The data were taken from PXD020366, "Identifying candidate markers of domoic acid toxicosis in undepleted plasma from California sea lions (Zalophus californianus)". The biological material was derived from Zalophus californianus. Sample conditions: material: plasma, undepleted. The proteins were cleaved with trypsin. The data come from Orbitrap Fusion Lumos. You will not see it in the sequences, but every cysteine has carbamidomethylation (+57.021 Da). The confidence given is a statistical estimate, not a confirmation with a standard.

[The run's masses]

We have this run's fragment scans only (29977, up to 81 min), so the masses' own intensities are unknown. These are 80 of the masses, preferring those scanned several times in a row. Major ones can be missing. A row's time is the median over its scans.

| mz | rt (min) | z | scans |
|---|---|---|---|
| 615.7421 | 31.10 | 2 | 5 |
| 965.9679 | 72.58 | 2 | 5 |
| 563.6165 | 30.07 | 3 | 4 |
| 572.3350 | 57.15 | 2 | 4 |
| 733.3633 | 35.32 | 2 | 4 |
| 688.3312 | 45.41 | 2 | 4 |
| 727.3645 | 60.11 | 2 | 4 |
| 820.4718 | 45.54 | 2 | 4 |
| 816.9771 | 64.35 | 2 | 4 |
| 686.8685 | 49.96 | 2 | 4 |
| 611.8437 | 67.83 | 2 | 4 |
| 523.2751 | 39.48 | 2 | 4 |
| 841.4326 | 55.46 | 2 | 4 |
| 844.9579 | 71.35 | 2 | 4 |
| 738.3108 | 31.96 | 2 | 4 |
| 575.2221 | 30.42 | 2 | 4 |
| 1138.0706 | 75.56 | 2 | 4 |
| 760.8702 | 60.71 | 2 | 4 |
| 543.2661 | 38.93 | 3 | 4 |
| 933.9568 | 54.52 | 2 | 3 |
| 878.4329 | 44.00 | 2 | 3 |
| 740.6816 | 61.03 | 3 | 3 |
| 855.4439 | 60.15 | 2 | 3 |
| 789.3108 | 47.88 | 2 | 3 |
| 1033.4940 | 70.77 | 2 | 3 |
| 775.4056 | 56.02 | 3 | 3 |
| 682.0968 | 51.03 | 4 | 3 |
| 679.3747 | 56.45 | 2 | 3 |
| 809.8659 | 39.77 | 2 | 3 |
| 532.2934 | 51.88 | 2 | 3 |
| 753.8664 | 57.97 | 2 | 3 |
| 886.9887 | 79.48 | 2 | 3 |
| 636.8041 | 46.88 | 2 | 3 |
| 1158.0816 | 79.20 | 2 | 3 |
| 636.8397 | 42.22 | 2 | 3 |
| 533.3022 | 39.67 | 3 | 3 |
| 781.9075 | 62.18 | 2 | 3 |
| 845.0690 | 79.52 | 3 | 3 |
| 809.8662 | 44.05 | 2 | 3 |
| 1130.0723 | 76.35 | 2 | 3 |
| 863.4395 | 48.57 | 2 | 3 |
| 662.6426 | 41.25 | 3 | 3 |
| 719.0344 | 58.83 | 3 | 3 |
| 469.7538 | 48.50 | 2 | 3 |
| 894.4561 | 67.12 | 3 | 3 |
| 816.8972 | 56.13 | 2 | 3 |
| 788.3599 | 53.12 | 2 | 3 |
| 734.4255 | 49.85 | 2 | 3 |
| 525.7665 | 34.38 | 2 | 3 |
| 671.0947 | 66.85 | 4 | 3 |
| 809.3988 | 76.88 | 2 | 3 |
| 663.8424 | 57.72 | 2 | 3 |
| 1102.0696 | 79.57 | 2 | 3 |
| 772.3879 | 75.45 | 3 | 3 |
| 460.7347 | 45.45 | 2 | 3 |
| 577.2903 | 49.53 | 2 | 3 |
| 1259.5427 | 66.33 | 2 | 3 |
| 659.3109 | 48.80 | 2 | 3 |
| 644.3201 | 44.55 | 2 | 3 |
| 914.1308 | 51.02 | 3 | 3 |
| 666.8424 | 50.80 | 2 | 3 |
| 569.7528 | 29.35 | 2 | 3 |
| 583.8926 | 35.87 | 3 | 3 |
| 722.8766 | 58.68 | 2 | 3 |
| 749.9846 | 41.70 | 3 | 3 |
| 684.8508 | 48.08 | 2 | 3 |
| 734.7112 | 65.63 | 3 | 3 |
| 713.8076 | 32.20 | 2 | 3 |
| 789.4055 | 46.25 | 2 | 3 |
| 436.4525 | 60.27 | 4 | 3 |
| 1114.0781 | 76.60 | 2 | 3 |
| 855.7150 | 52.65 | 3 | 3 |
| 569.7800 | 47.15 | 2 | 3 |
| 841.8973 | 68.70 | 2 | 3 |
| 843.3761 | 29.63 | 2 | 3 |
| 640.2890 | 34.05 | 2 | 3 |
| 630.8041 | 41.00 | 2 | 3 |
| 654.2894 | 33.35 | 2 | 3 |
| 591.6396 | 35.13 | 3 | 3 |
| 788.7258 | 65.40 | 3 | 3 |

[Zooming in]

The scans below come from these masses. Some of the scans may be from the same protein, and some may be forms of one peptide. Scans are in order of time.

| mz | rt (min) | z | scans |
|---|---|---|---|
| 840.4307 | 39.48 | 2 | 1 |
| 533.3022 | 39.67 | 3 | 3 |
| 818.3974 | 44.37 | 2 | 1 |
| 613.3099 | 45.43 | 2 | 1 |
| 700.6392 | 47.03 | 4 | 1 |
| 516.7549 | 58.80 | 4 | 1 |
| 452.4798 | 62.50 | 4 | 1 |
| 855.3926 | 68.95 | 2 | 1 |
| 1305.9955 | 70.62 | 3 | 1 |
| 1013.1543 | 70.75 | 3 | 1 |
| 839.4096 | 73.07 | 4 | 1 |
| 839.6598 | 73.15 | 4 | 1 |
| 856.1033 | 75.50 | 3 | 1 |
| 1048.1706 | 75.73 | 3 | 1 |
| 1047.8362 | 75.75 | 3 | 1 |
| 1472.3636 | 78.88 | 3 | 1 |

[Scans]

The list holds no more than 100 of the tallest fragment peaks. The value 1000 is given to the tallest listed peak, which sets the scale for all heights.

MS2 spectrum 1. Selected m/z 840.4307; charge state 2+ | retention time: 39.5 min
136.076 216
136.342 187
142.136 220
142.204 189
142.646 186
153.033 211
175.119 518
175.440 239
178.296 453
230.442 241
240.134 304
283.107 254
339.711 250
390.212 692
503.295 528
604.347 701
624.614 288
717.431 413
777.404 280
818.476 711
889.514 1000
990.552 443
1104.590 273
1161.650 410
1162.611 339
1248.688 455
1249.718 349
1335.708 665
Sequences that fit: none found

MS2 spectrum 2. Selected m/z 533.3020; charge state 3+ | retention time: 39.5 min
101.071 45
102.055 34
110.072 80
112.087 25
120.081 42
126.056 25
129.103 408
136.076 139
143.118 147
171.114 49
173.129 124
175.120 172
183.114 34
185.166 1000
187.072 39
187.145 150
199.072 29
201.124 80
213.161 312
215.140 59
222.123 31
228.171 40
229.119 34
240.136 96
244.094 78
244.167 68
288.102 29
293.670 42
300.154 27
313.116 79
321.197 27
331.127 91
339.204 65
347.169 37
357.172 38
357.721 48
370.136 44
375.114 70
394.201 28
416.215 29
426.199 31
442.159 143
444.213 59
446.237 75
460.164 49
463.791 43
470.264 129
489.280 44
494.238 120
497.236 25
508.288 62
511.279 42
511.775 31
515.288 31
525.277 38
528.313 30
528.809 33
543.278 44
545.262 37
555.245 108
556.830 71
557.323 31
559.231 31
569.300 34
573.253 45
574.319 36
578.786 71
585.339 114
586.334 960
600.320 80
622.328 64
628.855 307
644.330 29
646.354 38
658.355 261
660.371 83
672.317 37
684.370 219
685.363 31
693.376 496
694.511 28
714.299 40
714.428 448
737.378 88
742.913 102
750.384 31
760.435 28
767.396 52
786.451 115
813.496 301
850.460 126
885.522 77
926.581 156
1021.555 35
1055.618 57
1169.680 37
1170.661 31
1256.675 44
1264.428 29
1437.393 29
Sequences that fit:
1. LDLSENTIQAIPRK (confidence 0.70)
2. LDLSNETIQAIPRK (confidence 0.10)
3. LDLSENITQAIPRK (confidence 0.05)
4. another sequence or form (confidence 0.15)
From: Slit homolog 1 protein isoform X1 (SLIT1, A0A6P9F303), if the peptide is right
Peak labels, taking the likeliest candidate:
926.58: y8
463.79: y8^2
1169.68: y10
585.34: y10^2
1256.68: y11
628.86: y11^2
742.91: y13^2
229.12: b2
672.32: b6
129.10: y1-18
201.12: a2
644.33: a6
101.07: Imm-Q
102.06: Imm-E
112.09: Imm-R-17

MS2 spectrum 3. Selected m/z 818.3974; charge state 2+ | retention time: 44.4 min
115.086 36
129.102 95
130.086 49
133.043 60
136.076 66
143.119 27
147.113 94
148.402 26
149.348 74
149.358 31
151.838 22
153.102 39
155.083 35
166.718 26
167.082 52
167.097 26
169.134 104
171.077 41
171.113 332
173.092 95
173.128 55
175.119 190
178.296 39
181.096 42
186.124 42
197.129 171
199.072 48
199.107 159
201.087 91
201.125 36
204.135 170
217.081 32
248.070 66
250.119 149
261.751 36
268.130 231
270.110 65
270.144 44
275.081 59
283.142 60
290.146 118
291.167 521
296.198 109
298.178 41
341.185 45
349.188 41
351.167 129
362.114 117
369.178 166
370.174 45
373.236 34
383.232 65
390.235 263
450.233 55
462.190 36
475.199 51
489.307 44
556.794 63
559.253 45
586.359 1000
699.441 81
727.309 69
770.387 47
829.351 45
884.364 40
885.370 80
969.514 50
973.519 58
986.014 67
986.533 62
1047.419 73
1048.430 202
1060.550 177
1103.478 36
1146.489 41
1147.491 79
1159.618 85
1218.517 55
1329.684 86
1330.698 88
Sequences that fit: unknown

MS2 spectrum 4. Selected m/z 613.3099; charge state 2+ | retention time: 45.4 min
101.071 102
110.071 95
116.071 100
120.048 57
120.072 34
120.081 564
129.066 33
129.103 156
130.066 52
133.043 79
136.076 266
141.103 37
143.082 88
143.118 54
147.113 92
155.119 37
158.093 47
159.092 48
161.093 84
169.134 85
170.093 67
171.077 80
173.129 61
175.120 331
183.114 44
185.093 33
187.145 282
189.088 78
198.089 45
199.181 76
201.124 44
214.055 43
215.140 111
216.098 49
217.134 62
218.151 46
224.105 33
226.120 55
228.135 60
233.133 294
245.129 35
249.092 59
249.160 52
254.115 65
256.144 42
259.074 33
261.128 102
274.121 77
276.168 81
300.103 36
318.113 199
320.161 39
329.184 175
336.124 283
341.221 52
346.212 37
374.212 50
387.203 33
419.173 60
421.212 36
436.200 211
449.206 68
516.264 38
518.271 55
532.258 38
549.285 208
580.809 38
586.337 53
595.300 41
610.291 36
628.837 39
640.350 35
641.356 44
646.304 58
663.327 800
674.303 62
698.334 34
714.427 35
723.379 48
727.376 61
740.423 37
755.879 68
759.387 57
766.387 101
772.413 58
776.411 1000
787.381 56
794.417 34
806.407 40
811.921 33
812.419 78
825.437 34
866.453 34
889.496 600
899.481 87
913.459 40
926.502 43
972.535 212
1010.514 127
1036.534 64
Sequences that fit: unidentified
Part of the spectrum fits: STM(ox)ILNICTR, 2+, precursor 612.81. Ions: y1 175.12, b2 189.09, y2 276.17, b3 336.12, y3 436.20, b4 449.21, y4 549.29, y5 663.33, y6 776.41, y7 889.50, y8 1036.53

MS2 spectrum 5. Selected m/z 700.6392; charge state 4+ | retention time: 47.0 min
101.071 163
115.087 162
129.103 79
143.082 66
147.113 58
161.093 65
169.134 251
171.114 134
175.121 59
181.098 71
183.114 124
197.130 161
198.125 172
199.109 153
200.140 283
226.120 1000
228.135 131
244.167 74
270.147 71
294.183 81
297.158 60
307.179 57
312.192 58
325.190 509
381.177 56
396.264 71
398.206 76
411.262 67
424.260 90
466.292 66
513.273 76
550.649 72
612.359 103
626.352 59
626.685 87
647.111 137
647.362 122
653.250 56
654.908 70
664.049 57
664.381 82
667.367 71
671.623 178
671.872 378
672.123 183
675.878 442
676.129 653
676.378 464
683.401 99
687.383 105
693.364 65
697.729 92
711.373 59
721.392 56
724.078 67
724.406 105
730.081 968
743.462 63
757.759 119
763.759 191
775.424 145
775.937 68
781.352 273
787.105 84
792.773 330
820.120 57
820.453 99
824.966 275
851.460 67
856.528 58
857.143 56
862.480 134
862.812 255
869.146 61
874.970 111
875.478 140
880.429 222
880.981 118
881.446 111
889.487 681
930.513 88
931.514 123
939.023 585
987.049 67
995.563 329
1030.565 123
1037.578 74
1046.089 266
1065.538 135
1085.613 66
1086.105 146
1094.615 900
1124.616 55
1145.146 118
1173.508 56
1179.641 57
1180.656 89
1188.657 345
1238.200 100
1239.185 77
Sequences that fit: unidentified

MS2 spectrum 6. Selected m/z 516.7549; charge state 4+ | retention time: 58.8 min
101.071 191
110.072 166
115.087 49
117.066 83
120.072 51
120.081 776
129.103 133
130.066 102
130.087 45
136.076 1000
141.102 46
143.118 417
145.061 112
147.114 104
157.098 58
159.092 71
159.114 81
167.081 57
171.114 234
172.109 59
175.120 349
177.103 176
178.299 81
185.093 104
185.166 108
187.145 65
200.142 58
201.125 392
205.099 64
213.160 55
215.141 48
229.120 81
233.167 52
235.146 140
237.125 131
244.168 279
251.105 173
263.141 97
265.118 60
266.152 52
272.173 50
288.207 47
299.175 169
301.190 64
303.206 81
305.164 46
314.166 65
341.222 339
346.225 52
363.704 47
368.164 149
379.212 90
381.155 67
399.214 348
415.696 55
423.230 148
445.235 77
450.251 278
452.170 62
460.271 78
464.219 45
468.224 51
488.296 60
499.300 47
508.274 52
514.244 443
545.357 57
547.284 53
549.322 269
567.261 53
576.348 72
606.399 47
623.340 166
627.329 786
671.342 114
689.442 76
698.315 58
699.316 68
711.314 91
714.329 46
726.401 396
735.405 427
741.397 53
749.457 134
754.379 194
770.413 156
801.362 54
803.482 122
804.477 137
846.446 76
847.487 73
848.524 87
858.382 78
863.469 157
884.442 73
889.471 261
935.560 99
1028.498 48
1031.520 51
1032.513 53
Sequences that fit:
1. GSSVHQDFLGFYVLDSHR (confidence 0.99)
From: Inter-alpha-trypsin inhibitor heavy chain H1 (ITIH1, A0A6J2CEM9)
Peak labels:
175.12: y1
399.21: y3
514.24: y4
627.33: y5
314.17: y5^2
726.40: y6
363.70: y6^2
889.47: y7
445.24: y7^2
547.28: y9^2
145.06: b2
468.22: b5
711.31: b7
858.38: b8
1028.50: b10
305.16: y5-18^2
117.07: a2
1032.51: parent^2
368.16: internal GFY
381.16: internal HQD
101.07: Imm-Q
110.07: Imm-H
120.08: Imm-F
136.08: Imm-Y

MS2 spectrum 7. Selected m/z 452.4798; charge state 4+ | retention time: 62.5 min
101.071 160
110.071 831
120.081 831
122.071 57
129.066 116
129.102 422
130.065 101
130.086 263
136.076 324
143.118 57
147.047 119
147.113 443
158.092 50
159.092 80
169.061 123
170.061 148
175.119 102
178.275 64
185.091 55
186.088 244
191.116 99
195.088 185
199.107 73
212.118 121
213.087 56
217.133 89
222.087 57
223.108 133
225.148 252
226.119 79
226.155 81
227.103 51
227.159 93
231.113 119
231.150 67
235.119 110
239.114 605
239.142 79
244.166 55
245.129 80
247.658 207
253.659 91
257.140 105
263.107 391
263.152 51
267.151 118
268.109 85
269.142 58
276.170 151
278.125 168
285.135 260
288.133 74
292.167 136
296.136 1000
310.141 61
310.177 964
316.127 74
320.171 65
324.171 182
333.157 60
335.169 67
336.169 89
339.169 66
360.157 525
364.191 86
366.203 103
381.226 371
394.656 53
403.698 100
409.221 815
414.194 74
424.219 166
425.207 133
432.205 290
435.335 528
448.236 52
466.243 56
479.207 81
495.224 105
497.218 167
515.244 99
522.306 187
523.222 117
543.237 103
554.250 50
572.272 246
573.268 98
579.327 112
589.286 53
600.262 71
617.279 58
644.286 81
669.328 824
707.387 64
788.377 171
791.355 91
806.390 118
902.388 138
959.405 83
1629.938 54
Sequences that fit:
1. THGLLGQFFHPFDYK (confidence 0.99)
From: Inter-alpha-trypsin inhibitor heavy chain H1 (ITIH1, A0A6J2CEM9)
Peak labels:
147.11: y1
310.18: y2
425.21: y3
572.27: y4
669.33: y5
335.17: y5^2
806.39: y6
403.70: y6^2
239.11: b2
296.14: b3
409.22: b4
522.31: b5
579.33: b6
707.39: b7
129.10: y1-18
130.09: y1-17
292.17: y2-18
788.38: y6-18
278.13: b3-18
381.23: a4
158.09: internal GQ-28
186.09: internal GQ
195.09: internal HG
217.13: internal PF-28
235.12: internal HP
245.13: internal PF
257.14: internal FH-28
285.14: internal FH
333.16: internal GQF
360.16: internal PFD
432.21: internal FFH
497.22: internal HPFD
523.22: internal PFDY
101.07: Imm-Q
110.07: Imm-H
120.08: Imm-F
136.08: Imm-Y

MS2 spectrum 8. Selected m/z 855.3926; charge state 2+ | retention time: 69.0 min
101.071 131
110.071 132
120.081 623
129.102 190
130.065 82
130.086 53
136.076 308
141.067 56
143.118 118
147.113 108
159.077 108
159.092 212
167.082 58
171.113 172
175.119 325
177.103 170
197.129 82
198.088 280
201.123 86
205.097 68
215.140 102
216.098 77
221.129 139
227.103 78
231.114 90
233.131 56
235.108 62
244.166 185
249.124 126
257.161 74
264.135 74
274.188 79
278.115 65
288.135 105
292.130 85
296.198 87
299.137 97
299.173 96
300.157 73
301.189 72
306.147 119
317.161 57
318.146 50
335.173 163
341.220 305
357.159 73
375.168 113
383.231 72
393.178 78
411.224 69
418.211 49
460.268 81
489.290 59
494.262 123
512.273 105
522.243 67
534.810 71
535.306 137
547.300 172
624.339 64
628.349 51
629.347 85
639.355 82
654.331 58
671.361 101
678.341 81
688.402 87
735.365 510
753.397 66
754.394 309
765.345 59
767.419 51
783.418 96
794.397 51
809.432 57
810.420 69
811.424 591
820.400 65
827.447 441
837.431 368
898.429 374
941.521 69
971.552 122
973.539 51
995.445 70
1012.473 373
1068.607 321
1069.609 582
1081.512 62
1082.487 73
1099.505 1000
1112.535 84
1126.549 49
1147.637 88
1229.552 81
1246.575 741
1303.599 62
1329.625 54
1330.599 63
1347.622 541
Sequences that fit:
1. ASGFTFSNYGMSWVR (confidence 0.99)
Peak labels:
175.12: y1
274.19: y2
460.27: y3
547.30: y4
678.34: y5
735.37: y6
898.43: y7
1012.47: y8
1099.51: y9
1246.58: y10
1347.62: y11
159.08: b2
216.10: b3
257.16: y2-17
995.45: y8-17
1082.49: y9-17
1229.55: y10-17
1329.63: y11-18
1330.60: y11-17
141.07: b2-18
198.09: b3-18
177.10: internal GF-28
205.10: internal GF
221.13: internal FT-28
231.11: internal FT-18
235.11: internal FS
249.12: internal FT
278.12: internal NY
288.14: internal GFT-18
292.13: internal SGF
306.15: internal GFT
393.18: internal SGFT
120.08: Imm-F
136.08: Imm-Y
159.09: Imm-W

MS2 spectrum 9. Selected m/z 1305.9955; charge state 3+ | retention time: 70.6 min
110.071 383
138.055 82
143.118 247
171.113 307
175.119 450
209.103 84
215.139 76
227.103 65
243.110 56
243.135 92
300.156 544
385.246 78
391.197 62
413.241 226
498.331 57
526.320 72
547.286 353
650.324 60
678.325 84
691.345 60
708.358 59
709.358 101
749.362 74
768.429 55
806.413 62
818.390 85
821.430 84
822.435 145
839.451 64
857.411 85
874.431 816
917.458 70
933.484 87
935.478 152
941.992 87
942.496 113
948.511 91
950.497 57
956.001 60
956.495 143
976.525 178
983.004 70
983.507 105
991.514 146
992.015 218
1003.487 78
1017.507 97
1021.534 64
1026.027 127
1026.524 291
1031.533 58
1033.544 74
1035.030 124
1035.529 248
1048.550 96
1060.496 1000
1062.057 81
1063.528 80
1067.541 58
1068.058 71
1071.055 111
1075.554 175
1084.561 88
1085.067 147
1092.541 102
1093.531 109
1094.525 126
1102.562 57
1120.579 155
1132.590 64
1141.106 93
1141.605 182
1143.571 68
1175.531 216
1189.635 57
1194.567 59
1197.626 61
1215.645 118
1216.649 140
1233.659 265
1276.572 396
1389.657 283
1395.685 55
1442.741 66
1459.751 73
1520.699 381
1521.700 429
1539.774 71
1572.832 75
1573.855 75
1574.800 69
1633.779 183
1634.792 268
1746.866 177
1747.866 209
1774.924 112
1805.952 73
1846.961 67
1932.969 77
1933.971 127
Sequences that fit:
1. GIEILNQAHGSLPELSNHASVLIMLTDGEPTEGVTDR as its M+2 isotope (confidence 0.98)
From: Inter-alpha-trypsin inhibitor heavy chain H1 (ITIH1, A0A6J2CEM9)
Peak labels:
175.12: y1
391.20: y3
547.29: y5
874.43: y8
1060.50: y10
1175.53: y11
1276.57: y12
1389.66: y13
1520.70: y14
1633.78: y15
1746.87: y16
1932.97: y18
171.11: b2
300.16: b3
413.24: b4
526.32: b5
768.43: b7
976.53: b9
1033.54: b10
1120.58: b11
1233.66: b12
1459.75: b14
1572.83: b15
956.00: b18^2
991.51: b19^2
1035.03: b20^2
1084.56: b21^2
1141.11: b22^2
857.41: y8-17
822.44: b8-17
1102.56: b11-18
1215.65: b12-18
1216.65: b12-17
1442.74: b14-17
821.43: b16-18^2
983.00: b19-17^2
1026.03: b20-18^2
1026.52: b20-17^2
1075.55: b21-18^2
1132.59: b22-17^2
143.12: a2
385.25: a4
498.33: a5
209.10: internal AH
215.14: internal LT
227.10: internal PE
243.11: internal NQ
243.14: internal IE
678.33: internal PELSNH
110.07: Imm-H
956.50: b18^2 isotope
983.51: b19-17^2 isotope
992.02: b19^2 isotope
1035.53: b20^2 isotope
1085.07: b21^2 isotope
1141.61: b22^2 isotope
1521.70: y14 isotope
1634.79: y15 isotope
1747.87: y16 isotope
1933.97: y18 isotope

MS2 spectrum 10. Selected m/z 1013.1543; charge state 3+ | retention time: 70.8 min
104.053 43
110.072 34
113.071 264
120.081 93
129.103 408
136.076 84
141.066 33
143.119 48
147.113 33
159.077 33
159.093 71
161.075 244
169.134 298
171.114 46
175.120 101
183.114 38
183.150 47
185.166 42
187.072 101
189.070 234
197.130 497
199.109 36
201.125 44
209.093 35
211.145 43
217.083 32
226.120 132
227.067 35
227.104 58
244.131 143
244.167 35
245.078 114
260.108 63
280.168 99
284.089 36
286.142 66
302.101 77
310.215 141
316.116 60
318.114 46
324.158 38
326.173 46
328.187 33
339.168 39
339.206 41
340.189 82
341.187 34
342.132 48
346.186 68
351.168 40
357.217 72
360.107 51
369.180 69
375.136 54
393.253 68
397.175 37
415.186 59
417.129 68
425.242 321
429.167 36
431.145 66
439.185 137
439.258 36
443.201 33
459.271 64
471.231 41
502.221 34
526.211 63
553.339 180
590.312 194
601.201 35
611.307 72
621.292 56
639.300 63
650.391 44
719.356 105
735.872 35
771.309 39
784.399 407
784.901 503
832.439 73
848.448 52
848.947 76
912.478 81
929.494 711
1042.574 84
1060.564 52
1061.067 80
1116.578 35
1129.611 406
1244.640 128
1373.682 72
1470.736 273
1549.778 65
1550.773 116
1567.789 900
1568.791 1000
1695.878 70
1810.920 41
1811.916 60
Sequences that fit:
1. GMADEDGLEPVIDKPPEDSLPLEMLGNR (confidence 0.99)
From: Inter-alpha-trypsin inhibitor heavy chain H1 (ITIH1, A0A6J2CEM9)
Peak labels:
175.12: y1
346.19: y3
459.27: y4
590.31: y5
719.36: y6
832.44: y7
929.49: y8
1042.57: y9
1129.61: y10
1244.64: y11
1373.68: y12
1470.74: y13
735.87: y13^2
1567.79: y14
784.40: y14^2
1695.88: y15
848.45: y15^2
1810.92: y16
1060.56: y19^2
189.07: b2
260.11: b3
375.14: b4
1549.78: y14-18
1550.77: y14-17
1116.58: y20-17^2
601.20: b6-18
771.31: b8-18
161.08: a2
143.12: internal GL-28
159.08: internal AD-28
169.13: internal PV-28
171.11: internal GL
183.11: internal SL-18
183.15: internal LP-28
187.07: internal AD
197.13: internal PV
199.11: internal EP-28
201.13: internal SL
209.09: internal EP-18
211.15: internal LP
217.08: internal DE-28
227.07: internal DE-18
227.10: internal EP
244.13: internal DK
245.08: internal DE
284.09: internal EDG-18
286.14: internal DGL
302.10: internal EDG
310.22: internal PVI
316.12: internal ADE
318.11: internal MAD
324.16: internal PPE
326.17: internal EPV
328.19: internal VID
340.19: internal LEP
341.19: internal DKP
342.13: internal PED
357.22: internal IDK
360.11: internal DED
415.19: internal EDGL
417.13: internal DEDG
425.24: internal PVID
429.17: internal PEDS
431.15: internal ADED
439.19: internal PPED
439.26: internal LEPV
471.23: internal PLEM
553.34: internal PVIDK
639.30: internal PPEDSL
650.39: internal PVIDKP
104.05: Imm-M
784.90: y14^2 isotope
848.95: y15^2 isotope
1061.07: y19^2 isotope
1568.79: y14 isotope
1811.92: y16 isotope

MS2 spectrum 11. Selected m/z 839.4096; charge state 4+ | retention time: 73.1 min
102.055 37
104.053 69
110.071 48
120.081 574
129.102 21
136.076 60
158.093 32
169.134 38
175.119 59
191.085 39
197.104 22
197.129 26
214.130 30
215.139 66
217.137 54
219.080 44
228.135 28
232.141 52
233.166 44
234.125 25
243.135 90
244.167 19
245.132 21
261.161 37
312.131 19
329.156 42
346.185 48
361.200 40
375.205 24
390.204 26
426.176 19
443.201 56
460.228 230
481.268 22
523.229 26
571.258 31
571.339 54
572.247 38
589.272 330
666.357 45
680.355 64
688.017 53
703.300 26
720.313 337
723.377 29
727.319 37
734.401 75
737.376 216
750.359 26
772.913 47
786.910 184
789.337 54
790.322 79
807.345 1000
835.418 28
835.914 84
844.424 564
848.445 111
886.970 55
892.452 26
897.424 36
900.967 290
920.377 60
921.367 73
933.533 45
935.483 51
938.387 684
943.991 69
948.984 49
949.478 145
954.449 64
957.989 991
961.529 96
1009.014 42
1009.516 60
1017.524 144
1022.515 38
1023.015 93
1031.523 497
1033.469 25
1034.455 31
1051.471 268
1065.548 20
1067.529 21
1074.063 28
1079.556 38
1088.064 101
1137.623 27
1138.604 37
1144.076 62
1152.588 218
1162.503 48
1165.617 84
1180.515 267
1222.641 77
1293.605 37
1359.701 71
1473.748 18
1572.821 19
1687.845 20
Sequences that fit:
1. GRFPLYNLGFGHNVDLNFLEIMSMENNGR (confidence 0.99)
From: Inter-alpha-trypsin inhibitor heavy chain H1 (ITIH1, A0A6J2CEM9)
Peak labels:
175.12: y1
232.14: y2
346.19: y3
460.23: y4
589.27: y5
720.31: y6
807.35: y7
938.39: y8
1051.47: y9
1180.52: y10
1293.61: y11
214.13: b2
361.20: b3
571.34: b5
734.40: b6
848.45: b7
961.53: b8
481.27: b8^2
1165.62: b10
1222.64: b11
1359.70: b12
680.36: b12^2
1473.75: b13
737.38: b13^2
1572.82: b14
786.91: b14^2
1687.85: b15
844.42: b15^2
900.97: b16^2
957.99: b17^2
1031.52: b18^2
688.02: b18^3
1088.06: b19^2
1152.59: b20^2
158.09: y1-17
329.16: y3-17
443.20: y4-17
571.26: y5-18
572.25: y5-17
789.34: y7-18
790.32: y7-17
920.38: y8-18
921.37: y8-17
1033.47: y9-18
1162.50: y10-18
197.10: b2-17
835.42: b15-18^2
835.91: b15-17^2
892.45: b16-17^2
948.98: b17-18^2
949.48: b17-17^2
1022.52: b18-18^2
1023.02: b18-17^2
1079.56: b19-17^2
1144.08: b20-17^2
933.53: a8
1137.62: a10
191.09: internal MS-28
215.14: internal LE-28
217.14: internal IM-28
219.08: internal MS
228.14: internal NL
233.17: internal FL-28
243.14: internal LE
245.13: internal IM
261.16: internal FL
375.21: internal LNF
390.20: internal FLE
102.06: Imm-E
104.05: Imm-M
110.07: Imm-H
120.08: Imm-F
136.08: Imm-Y

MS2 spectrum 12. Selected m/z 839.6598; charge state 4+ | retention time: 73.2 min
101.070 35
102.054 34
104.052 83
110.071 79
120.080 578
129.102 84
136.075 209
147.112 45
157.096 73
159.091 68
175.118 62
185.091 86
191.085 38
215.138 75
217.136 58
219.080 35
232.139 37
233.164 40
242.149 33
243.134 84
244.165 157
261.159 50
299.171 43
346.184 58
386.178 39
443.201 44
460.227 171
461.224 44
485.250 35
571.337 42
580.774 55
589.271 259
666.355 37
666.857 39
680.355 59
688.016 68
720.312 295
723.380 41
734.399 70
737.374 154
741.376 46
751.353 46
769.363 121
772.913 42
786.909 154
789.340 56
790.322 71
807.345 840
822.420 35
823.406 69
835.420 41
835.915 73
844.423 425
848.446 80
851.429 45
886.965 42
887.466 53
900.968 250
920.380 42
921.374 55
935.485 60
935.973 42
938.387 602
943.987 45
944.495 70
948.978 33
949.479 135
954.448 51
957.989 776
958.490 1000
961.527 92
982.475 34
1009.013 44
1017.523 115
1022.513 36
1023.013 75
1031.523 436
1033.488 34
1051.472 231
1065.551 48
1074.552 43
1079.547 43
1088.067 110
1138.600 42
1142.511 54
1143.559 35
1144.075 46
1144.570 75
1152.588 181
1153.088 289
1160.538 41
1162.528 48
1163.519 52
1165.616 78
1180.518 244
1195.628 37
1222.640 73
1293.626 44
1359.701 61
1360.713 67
Sequences that fit:
1. GRFPLYNLGFGHNVDLNFLEIMSMENNGR as its M+1 isotope (confidence 0.99)
From: Inter-alpha-trypsin inhibitor heavy chain H1 (ITIH1, A0A6J2CEM9)
Peak labels:
175.12: y1
232.14: y2
346.18: y3
460.23: y4
589.27: y5
720.31: y6
807.35: y7
938.39: y8
1051.47: y9
1180.52: y10
571.34: b5
734.40: b6
848.45: b7
961.53: b8
1165.62: b10
1222.64: b11
1359.70: b12
680.36: b12^2
737.37: b13^2
786.91: b14^2
844.42: b15^2
900.97: b16^2
957.99: b17^2
1031.52: b18^2
688.02: b18^3
1088.07: b19^2
1152.59: b20^2
443.20: y4-17
789.34: y7-18
790.32: y7-17
920.38: y8-18
1160.54: y20-17^2
944.50: b8-17
835.42: b15-18^2
835.92: b15-17^2
948.98: b17-18^2
949.48: b17-17^2
1022.51: b18-18^2
1023.01: b18-17^2
1079.55: b19-17^2
1144.08: b20-17^2
191.09: internal MS-28
215.14: internal LE-28
219.08: internal MS
233.16: internal FL-28
243.13: internal LE
261.16: internal FL
102.05: Imm-E
104.05: Imm-M
110.07: Imm-H
120.08: Imm-F
136.08: Imm-Y
958.49: b17^2 isotope
1144.57: b20-17^2 isotope
1153.09: b20^2 isotope
1360.71: b12 isotope

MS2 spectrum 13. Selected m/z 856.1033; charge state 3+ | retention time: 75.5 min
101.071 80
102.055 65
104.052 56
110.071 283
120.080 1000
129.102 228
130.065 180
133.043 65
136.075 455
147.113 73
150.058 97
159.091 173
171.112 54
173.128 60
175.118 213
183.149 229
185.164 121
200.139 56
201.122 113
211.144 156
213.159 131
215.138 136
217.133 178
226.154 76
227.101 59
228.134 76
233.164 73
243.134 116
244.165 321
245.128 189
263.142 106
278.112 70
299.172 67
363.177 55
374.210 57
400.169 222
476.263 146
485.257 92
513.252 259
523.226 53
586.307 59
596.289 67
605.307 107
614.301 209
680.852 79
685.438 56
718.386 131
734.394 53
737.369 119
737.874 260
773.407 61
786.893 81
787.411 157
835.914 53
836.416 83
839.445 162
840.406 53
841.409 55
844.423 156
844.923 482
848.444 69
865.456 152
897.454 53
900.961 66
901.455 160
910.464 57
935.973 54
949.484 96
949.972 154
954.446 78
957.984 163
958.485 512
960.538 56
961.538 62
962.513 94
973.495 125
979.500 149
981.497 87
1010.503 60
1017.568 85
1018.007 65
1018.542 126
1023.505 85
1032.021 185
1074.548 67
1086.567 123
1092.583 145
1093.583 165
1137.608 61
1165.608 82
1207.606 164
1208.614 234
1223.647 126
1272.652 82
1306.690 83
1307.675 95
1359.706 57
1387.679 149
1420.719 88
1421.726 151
Compared with scan 11, the neutral mass is about 788.32 Da lighter. Recurring here: that scan's b8, b10, b12, b13^2, b14^2, b15^2, b16^2 and b17^2. Shifted by that mass: that scan's y9 to 263.14 (y2 here).
Sequences that fit:
1. GRFPLYNLGFGHNVDLNFLEIM (confidence 0.98)
From: Inter-alpha-trypsin inhibitor heavy chain H1 (ITIH1, A0A6J2CEM9)
Peak labels:
150.06: y1
263.14: y2
1207.61: y10
734.39: b6
848.44: b7
961.54: b8
1018.54: b9
1165.61: b10
1359.71: b12
737.37: b13^2
786.89: b14^2
844.42: b15^2
900.96: b16^2
957.98: b17^2
835.91: b15-17^2
949.48: b17-17^2
374.21: internal PLY
102.06: Imm-E
104.05: Imm-M
110.07: Imm-H
120.08: Imm-F
136.08: Imm-Y
836.42: b15-17^2 isotope
1208.61: y10 isotope

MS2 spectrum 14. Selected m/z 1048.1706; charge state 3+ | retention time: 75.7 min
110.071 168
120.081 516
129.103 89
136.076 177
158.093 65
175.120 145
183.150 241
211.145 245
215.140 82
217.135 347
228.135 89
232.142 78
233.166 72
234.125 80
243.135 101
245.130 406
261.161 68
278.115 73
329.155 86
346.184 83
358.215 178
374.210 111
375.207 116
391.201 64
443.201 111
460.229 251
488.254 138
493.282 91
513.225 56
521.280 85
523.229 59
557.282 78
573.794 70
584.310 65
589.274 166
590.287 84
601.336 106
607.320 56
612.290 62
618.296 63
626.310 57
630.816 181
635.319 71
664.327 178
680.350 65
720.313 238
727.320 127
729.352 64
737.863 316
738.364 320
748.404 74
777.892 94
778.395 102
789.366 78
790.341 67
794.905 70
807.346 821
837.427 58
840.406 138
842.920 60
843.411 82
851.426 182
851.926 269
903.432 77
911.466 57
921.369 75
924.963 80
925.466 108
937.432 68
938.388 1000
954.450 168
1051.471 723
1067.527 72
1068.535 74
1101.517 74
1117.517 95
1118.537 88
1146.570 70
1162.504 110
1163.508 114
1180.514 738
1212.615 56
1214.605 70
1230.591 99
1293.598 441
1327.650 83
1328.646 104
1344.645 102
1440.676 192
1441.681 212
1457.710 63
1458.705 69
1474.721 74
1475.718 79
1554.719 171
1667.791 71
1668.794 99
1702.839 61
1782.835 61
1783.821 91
Sequences that fit:
1. FPLYNLGFGHNVDLNFLEIMSMENNGR as its M+1 isotope (confidence 0.99)
From: Inter-alpha-trypsin inhibitor heavy chain H1 (ITIH1, A0A6J2CEM9)
Peak labels:
175.12: y1
232.14: y2
346.18: y3
460.23: y4
589.27: y5
720.31: y6
807.35: y7
938.39: y8
1051.47: y9
1180.51: y10
1293.60: y11
1440.68: y12
1554.72: y13
1667.79: y14
1782.84: y15
245.13: b2
358.22: b3
521.28: b4
635.32: b5
748.40: b6
1146.57: b10
573.79: b10^2
630.82: b11^2
680.35: b12^2
1474.72: b13
737.86: b13^2
851.43: b15^2
924.96: b16^2
158.09: y1-17
329.16: y3-17
443.20: y4-17
921.37: y8-17
1162.50: y10-18
618.30: b5-17
729.35: b13-17^2
842.92: b15-17^2
217.14: a2
493.28: a4
183.15: internal PL-28
211.15: internal PL
215.14: internal LE-28
228.14: internal NL
233.17: internal FL-28
243.14: internal LE
261.16: internal FL
278.12: internal YN
374.21: internal PLY
375.21: internal LNF
391.20: internal LYN
488.25: internal PLYN
601.34: internal PLYNL
110.07: Imm-H
120.08: Imm-F
136.08: Imm-Y
738.36: b13^2 isotope
851.93: b15^2 isotope
925.47: b16^2 isotope
1163.51: y10-18 isotope
1441.68: y12 isotope
1475.72: b13 isotope
1668.79: y14 isotope

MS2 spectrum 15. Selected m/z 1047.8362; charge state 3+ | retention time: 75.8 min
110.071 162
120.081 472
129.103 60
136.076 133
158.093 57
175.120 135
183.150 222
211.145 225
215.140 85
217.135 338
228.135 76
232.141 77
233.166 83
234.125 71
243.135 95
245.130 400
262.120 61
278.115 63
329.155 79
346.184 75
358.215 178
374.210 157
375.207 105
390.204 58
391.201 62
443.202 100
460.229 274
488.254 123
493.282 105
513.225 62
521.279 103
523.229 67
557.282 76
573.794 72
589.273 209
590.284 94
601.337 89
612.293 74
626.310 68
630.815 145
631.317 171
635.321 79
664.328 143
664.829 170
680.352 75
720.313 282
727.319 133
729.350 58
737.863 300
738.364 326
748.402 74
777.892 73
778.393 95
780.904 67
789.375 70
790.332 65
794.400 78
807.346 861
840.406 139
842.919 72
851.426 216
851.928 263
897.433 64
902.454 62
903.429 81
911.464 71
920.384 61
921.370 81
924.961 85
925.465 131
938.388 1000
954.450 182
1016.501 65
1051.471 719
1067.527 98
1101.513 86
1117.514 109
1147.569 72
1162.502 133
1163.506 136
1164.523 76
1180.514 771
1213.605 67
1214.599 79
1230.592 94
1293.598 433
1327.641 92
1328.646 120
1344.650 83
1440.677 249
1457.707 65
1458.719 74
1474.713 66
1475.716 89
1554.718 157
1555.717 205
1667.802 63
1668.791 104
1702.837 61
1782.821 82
Relative to scan 11, the neutral mass is about 213.12 Da lighter. Shared peaks include scan 11's y4, y5, y6, y7, y8, y9, y10 and y11. Shifted by that mass, divided by the ion's charge: scan 11's b5 to 358.22 (b3 here), b6 to 521.28 (b4 here), b7 to 635.32 (b5 here), b8 to 748.40 (b6 here), b12^2 to 573.79 (b10^2 here).
Sequences that fit:
1. FPLYNLGFGHNVDLNFLEIMSMENNGR (confidence 0.99)
From: Inter-alpha-trypsin inhibitor heavy chain H1 (ITIH1, A0A6J2CEM9)
Peak labels:
175.12: y1
232.14: y2
346.18: y3
460.23: y4
589.27: y5
720.31: y6
807.35: y7
938.39: y8
1051.47: y9
1180.51: y10
1293.60: y11
1440.68: y12
1554.72: y13
1667.80: y14
1782.82: y15
245.13: b2
358.22: b3
521.28: b4
635.32: b5
748.40: b6
573.79: b10^2
630.82: b11^2
680.35: b12^2
1474.71: b13
737.86: b13^2
794.40: b14^2
851.43: b15^2
924.96: b16^2
158.09: y1-17
329.16: y3-17
443.20: y4-17
920.38: y8-18
1162.50: y10-18
729.35: b13-17^2
842.92: b15-17^2
217.14: a2
493.28: a4
183.15: internal PL-28
211.15: internal PL
215.14: internal LE-28
228.14: internal NL
234.13: internal NF-28
243.14: internal LE
262.12: internal NF
278.12: internal YN
374.21: internal PLY
375.21: internal LNF
390.20: internal FLE
391.20: internal LYN
488.25: internal PLYN
601.34: internal PLYNL
110.07: Imm-H
120.08: Imm-F
136.08: Imm-Y
631.32: b11^2 isotope
738.36: b13^2 isotope
851.93: b15^2 isotope
925.47: b16^2 isotope
1163.51: y10-18 isotope
1475.72: b13 isotope
1555.72: y13 isotope

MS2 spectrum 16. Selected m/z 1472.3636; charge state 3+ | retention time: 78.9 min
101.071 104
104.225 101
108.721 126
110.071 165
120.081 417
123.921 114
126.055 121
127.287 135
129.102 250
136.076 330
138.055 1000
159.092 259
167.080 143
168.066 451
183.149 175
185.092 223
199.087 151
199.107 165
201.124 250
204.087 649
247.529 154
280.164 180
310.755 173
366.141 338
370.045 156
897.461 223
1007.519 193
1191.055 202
Sequences that fit: no reliable match

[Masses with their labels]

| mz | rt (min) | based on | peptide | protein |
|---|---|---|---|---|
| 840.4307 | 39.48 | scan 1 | not assigned | - |
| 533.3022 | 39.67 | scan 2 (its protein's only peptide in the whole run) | LDLSENTIQAIPRK (uncertain) | SLIT1, if the peptide is right (rests on one peptide) |
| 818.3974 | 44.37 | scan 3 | not assigned | - |
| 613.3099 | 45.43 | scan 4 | not assigned | - |
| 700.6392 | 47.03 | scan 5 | not assigned | - |
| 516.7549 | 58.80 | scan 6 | GSSVHQDFLGFYVLDSHR | ITIH1 |
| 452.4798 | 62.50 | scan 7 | THGLLGQFFHPFDYK | ITIH1 |
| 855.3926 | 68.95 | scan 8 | ASGFTFSNYGMSWVR | - |
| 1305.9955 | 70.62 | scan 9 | GIEILNQAHGSLPELSNHASVLIMLTDGEPTEGVTDR as its M+2 isotope | ITIH1 |
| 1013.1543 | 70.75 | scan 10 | GMADEDGLEPVIDKPPEDSLPLEMLGNR | ITIH1 |
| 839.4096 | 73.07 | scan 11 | GRFPLYNLGFGHNVDLNFLEIMSMENNGR | ITIH1 |
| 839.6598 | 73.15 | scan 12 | GRFPLYNLGFGHNVDLNFLEIMSMENNGR as its M+1 isotope | ITIH1 |
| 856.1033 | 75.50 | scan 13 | GRFPLYNLGFGHNVDLNFLEIM | ITIH1 |
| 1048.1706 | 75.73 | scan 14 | FPLYNLGFGHNVDLNFLEIMSMENNGR as its M+1 isotope | ITIH1 |
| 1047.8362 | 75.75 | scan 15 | FPLYNLGFGHNVDLNFLEIMSMENNGR | ITIH1 |
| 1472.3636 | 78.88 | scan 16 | not assigned | - |

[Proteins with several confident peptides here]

- Scans 6, 7, 9, 10, 11, 12, 13, 14 and 15: 7 peptides of Inter-alpha-trypsin inhibitor heavy chain H1 (ITIH1, A0A6J2CEM9). These scans cover residues 387-423, 436-464, 623-650, 815-832 and 837-851 of its 921 residues.